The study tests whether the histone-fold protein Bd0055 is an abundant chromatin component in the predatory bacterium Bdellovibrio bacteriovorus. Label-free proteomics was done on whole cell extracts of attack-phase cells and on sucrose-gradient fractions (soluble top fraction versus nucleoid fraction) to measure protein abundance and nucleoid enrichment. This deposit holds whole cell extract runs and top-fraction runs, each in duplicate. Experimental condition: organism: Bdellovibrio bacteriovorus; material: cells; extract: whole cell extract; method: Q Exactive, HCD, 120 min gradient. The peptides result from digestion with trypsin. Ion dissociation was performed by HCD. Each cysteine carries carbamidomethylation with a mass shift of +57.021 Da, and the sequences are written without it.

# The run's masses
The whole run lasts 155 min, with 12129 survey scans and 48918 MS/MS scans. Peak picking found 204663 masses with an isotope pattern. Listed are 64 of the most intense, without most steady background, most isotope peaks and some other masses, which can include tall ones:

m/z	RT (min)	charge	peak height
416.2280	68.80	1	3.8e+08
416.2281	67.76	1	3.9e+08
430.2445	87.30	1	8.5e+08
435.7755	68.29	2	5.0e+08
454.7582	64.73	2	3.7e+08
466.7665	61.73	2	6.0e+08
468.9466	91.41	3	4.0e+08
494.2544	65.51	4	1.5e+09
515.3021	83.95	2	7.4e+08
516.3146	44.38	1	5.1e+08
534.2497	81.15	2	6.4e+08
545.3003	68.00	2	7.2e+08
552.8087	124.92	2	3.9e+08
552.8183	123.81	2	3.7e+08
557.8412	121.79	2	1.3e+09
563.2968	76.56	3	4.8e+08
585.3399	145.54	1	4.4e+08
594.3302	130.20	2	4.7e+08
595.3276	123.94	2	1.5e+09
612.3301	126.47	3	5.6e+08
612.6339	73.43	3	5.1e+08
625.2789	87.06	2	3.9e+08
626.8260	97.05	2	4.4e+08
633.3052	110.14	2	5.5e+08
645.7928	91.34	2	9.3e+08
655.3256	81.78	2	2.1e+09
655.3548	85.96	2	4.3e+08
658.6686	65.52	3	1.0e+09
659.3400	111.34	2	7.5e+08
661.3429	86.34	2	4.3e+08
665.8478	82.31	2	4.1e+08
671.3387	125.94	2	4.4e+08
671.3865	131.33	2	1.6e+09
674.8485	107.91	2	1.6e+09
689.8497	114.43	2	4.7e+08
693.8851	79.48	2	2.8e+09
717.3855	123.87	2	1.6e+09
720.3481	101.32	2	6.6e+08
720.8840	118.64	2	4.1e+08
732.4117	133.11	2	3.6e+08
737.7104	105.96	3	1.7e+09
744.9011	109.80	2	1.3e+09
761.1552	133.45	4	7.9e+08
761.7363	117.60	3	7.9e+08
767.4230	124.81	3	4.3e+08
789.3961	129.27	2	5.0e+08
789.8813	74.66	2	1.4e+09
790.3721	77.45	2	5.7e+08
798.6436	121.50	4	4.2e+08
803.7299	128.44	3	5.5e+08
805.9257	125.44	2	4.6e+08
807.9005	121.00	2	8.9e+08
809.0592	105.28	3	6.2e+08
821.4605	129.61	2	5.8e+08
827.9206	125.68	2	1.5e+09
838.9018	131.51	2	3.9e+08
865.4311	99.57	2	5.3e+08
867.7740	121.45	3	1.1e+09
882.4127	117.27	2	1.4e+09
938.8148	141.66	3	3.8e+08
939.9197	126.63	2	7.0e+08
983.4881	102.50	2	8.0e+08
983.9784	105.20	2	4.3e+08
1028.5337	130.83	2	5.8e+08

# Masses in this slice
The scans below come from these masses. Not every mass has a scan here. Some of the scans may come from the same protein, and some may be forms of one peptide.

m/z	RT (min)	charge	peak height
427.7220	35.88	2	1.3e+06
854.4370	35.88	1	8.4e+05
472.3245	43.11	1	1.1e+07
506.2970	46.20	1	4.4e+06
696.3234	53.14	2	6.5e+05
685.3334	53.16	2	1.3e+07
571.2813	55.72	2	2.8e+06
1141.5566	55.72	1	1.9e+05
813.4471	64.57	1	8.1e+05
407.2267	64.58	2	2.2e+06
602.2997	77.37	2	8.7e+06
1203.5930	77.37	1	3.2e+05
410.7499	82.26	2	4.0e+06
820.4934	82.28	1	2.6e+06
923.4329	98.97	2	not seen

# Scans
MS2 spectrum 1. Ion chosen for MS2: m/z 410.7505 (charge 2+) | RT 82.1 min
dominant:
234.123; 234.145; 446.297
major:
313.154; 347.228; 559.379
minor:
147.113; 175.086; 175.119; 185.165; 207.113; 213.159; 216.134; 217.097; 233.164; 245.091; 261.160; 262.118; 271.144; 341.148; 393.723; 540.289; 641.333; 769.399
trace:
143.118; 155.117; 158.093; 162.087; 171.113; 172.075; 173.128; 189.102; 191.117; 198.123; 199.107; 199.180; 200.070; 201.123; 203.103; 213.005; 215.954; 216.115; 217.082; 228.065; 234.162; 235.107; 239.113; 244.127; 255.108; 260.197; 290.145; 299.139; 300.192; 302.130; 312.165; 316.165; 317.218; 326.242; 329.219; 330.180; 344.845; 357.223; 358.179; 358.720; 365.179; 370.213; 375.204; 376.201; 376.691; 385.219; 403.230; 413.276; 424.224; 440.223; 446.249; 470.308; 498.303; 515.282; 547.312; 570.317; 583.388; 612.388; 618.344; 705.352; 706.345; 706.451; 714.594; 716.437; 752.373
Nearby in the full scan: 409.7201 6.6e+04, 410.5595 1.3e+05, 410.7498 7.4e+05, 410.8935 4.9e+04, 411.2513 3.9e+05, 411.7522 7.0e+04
Best match: NFIVLSK
Estimated confidence: 0.99
Source protein: Type II secretion system protein GspH (Bd1590, Q6MMN6)
Peak annotations:
147.113: y1
173.128: internal LS-CO
185.165: internal IV-CO
201.123: internal LS
213.159: internal IV
216.134: y2-H2O
233.164: internal FI-CO
234.123: a2
234.145: y2
245.091: b2-NH3
261.160: internal FI
262.118: b2
300.192: internal VLS
326.242: internal IVL
329.219: y3-H2O
347.228: y3
358.179: b3-NH3
375.204: b3
413.276: internal IVLS
446.297: y4
559.379: y5
706.451: y6

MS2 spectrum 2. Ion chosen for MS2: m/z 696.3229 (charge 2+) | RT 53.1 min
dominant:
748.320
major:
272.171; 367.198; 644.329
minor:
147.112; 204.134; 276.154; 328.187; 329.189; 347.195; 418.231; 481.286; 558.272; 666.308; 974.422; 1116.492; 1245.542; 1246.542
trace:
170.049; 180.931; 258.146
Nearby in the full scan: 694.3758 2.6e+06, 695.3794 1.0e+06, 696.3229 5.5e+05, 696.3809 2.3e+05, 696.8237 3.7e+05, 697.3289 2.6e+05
Best match: ASGPQAVDPEAAEK with a sodium ion in place of a proton (+21.982 Da); the site is not settled
Estimated confidence: 0.40
Source protein: Type II secretion system protein GspH (Bd1590, Q6MMN6), if the peptide is right
Peak annotations:
147.112: y1
258.146: y2-H2O
276.154: y2
347.195: y3
418.231: y4
644.329: y6
748.320: b8
974.422: b10
1116.492: b12
1245.542: b13
1246.542: b13 M+1

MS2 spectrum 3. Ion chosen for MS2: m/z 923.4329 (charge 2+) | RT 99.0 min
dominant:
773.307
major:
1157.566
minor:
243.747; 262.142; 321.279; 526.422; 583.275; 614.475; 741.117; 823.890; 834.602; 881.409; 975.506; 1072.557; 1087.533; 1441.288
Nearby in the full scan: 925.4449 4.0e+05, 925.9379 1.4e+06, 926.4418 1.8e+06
Best match: DRDEEGAPPPLFQMDK at M+1
Estimated confidence: 0.60
Source protein: Type II secretion system protein GspH (Bd1590, Q6MMN6), if the peptide is right
Peak annotations:
262.142: y2
773.307: b7
975.506: y8
1072.557: y9

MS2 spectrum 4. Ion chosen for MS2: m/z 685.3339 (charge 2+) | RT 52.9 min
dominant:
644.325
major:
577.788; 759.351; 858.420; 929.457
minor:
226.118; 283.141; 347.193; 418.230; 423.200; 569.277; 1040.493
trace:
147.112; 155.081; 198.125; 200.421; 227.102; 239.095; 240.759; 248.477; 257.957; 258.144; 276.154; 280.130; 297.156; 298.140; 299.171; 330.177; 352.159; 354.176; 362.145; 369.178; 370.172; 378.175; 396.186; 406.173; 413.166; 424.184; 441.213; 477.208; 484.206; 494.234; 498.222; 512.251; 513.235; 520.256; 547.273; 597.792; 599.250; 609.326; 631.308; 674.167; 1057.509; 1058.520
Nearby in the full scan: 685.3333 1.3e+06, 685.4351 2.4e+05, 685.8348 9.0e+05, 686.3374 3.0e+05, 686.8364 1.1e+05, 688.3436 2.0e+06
Best match: ASGPQAVDPEAAEK
Estimated confidence: 0.99
Source protein: Type II secretion system protein GspH (Bd1590, Q6MMN6)
Peak annotations:
147.112: y1
155.081: internal GP
198.125: internal PQ-CO
226.118: internal PQ
227.102: internal PE
258.144: y2-H2O
276.154: y2
280.130: internal PEA-H2O
283.141: internal GPQ
297.156: internal PQA
298.140: internal PEA
299.171: internal QAV
347.193: y3
354.176: internal GPQA
369.178: internal PEAA
370.172: internal SGPQ
413.166: internal DPEA
418.230: y4
423.200: b5-H2O
424.184: b5-NH3
441.213: b5
494.234: b6-H2O
498.222: internal PEAAE
512.251: b6
520.256: y10-H2O²⁺
547.273: y5
569.277: y11-NH3²⁺
577.788: y11²⁺
597.792: y12-NH3²⁺
644.325: y6
759.351: y7
858.420: y8
929.457: y9
1040.493: y10-NH3
1057.509: y10

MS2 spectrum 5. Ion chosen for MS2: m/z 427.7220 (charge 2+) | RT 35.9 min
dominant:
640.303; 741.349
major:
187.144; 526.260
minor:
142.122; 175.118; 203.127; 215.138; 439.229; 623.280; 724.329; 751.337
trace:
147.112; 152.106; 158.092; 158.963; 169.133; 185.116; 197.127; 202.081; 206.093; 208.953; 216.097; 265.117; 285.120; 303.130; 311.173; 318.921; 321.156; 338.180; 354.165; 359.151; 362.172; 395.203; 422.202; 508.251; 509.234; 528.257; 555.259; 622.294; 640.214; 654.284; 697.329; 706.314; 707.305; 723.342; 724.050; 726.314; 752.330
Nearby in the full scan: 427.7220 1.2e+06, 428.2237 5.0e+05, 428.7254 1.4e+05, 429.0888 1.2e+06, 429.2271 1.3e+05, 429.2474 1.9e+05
Best match: LTNSTYR
Estimated confidence: 0.99
Source protein: Type II secretion system protein GspH (Bd1590, Q6MMN6)
Peak annotations:
158.092: y1-NH3
175.118: y1
187.144: a2
197.127: b2-H2O
202.081: internal NS
215.138: b2
216.097: internal TN
265.117: internal TY
285.120: internal TNS-H2O
303.130: internal TNS
311.173: b3-H2O
321.156: y2-NH3
338.180: y2
362.172: y6-H2O²⁺
422.202: y3-NH3
439.229: y3
508.251: y4-H2O
509.234: y4-NH3
526.260: y4
622.294: y5-H2O
623.280: y5-NH3
640.303: y5
723.342: y6-H2O
724.329: y6-NH3
741.349: y6

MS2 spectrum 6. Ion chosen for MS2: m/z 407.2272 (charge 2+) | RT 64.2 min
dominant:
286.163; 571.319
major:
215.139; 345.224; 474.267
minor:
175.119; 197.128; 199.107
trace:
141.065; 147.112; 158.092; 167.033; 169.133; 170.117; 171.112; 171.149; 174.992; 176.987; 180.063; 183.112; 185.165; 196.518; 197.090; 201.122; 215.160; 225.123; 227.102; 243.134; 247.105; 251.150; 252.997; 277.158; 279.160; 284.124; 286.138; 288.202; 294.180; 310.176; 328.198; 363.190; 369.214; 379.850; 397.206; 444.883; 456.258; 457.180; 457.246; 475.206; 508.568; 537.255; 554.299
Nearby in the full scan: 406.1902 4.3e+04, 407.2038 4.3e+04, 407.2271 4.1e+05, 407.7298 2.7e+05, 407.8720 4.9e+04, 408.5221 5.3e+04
Best match: ELPEGLR
Estimated confidence: 0.99
Source protein: Type II secretion system protein GspH (Bd1590, Q6MMN6)
Peak annotations:
158.092: y1-NH3
171.112: internal GL
175.119: y1
199.107: internal PE-CO
215.139: a2
225.123: b2-H2O
227.102: internal PE
243.134: b2
277.158: y5-H2O²⁺
284.124: internal PEG
286.163: y5²⁺
288.202: y2
328.198: y3-NH3
345.224: y3
397.206: internal LPEG
456.258: y4-H2O
474.267: y4
571.319: y5

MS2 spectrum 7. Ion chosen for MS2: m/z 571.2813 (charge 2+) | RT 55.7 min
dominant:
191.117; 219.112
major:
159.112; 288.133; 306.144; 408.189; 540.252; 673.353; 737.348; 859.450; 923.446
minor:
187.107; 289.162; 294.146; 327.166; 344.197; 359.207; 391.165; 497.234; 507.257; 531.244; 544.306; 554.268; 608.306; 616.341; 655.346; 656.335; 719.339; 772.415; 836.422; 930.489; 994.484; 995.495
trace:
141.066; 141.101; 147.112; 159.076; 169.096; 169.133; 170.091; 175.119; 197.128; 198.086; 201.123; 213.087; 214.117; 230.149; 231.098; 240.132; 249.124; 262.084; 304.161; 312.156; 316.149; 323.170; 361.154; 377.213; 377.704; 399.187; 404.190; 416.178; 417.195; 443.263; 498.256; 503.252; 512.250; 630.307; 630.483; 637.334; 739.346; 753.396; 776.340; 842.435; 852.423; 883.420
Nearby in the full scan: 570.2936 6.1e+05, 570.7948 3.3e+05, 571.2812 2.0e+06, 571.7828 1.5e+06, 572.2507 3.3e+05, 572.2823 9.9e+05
Best match: FASVETVNM(ox)K
Estimated confidence: 0.99
Source protein: Type II secretion system protein GspH (Bd1590, Q6MMN6)
Peak annotations:
141.066: internal AS-H2O
147.112: y1
159.076: internal AS
159.112: internal SV-CO
169.096: internal SV-H2O
187.107: internal SV
191.117: a2
201.123: internal TV
213.087: internal ET-H2O
214.117: internal VN
219.112: b2
230.149: y2-CH4SO
231.098: internal ET
262.084: internal NM(ox)
288.133: b3-H2O
294.146: y2
306.144: b3
316.149: internal SVE
361.154: internal VNM(ox)
391.165: y3-NH3
408.189: y3
417.195: internal SVET
443.263: y4-CH4SO
507.257: y4
544.306: y5-CH4SO
608.306: y5
673.353: y6-CH4SO
719.339: y6-H2O
737.348: y6
772.415: y7-CH4SO
836.422: y7
859.450: y8-CH4SO
923.446: y8
930.489: y9-CH4SO
994.484: y9
995.495: y9 M+1

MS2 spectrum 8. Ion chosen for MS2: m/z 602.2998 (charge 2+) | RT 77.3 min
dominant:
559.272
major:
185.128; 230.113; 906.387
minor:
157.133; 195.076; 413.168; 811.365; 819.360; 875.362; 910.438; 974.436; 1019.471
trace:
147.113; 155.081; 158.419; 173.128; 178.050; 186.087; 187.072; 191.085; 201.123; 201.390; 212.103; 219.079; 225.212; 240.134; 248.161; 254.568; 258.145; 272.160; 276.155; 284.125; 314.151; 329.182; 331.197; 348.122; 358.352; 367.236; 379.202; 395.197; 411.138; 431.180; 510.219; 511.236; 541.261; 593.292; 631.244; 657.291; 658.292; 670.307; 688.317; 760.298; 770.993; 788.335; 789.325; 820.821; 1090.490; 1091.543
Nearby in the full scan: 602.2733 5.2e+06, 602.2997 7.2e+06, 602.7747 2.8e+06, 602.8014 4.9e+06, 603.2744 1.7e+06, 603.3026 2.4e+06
Best match: LAISMEPGEEK
Estimated confidence: 0.99
Source protein: Type II secretion system protein GspH (Bd1590, Q6MMN6)
Peak annotations:
147.113: y1
155.081: internal PG
157.133: a2
173.128: internal IS-CO
185.128: b2
187.072: internal GE
191.085: internal SM-CO
201.123: internal IS
219.079: internal SM
258.145: y2-H2O
272.160: internal AIS
276.155: y2
284.125: internal EPG
348.122: internal SME
367.236: b4-H2O
413.168: internal EPGE
541.261: y5-H2O
559.272: y5
593.292: precursor-H2O²⁺
670.307: y6-H2O
688.317: y6
819.360: y7
906.387: y8
910.438: b9-H2O
1019.471: y9
Apparently also in the isolation window: TQVSMFDM(ox)TK (2+), giving b2 230.113, y2 248.161, b3 329.182, y3 395.197, y4 510.219, y5 657.291, y6 788.335, y7 875.362, y8 974.436

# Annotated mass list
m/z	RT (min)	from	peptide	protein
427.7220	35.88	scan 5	LTNSTYR	Type II secretion system protein GspH (Q6MMN6)
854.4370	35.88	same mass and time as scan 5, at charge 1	LTNSTYR	Type II secretion system protein GspH (Q6MMN6)
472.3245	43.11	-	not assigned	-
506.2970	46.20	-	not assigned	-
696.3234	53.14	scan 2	ASGPQAVDPEAAEK with a sodium ion in place of a proton (+21.982 Da); the site is not settled (only a guess)	Type II secretion system protein GspH (Q6MMN6), if the peptide is right
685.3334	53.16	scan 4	ASGPQAVDPEAAEK	Type II secretion system protein GspH (Q6MMN6)
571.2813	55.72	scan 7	FASVETVNM(ox)K	Type II secretion system protein GspH (Q6MMN6)
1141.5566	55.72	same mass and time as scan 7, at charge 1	FASVETVNM(ox)K	Type II secretion system protein GspH (Q6MMN6)
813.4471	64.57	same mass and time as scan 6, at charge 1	ELPEGLR	Type II secretion system protein GspH (Q6MMN6)
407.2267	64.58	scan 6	ELPEGLR	Type II secretion system protein GspH (Q6MMN6)
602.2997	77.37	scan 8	LAISMEPGEEK	Type II secretion system protein GspH (Q6MMN6)
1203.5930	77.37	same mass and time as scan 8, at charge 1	LAISMEPGEEK	Type II secretion system protein GspH (Q6MMN6)
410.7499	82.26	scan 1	NFIVLSK	Type II secretion system protein GspH (Q6MMN6)
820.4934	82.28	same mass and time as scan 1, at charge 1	NFIVLSK	Type II secretion system protein GspH (Q6MMN6)
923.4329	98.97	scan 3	DRDEEGAPPPLFQMDK at M+1 (uncertain)	Type II secretion system protein GspH (Q6MMN6), if the peptide is right

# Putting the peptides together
- Scans 1, 4, 5, 6, 7 and 8: 6 peptides of Type II secretion system protein GspH (Bd1590, Q6MMN6). These scans cover residues 44-50, 58-75, 81-94 and 120-136 of its 194 residues. Scans 2 and 3 may belong here too.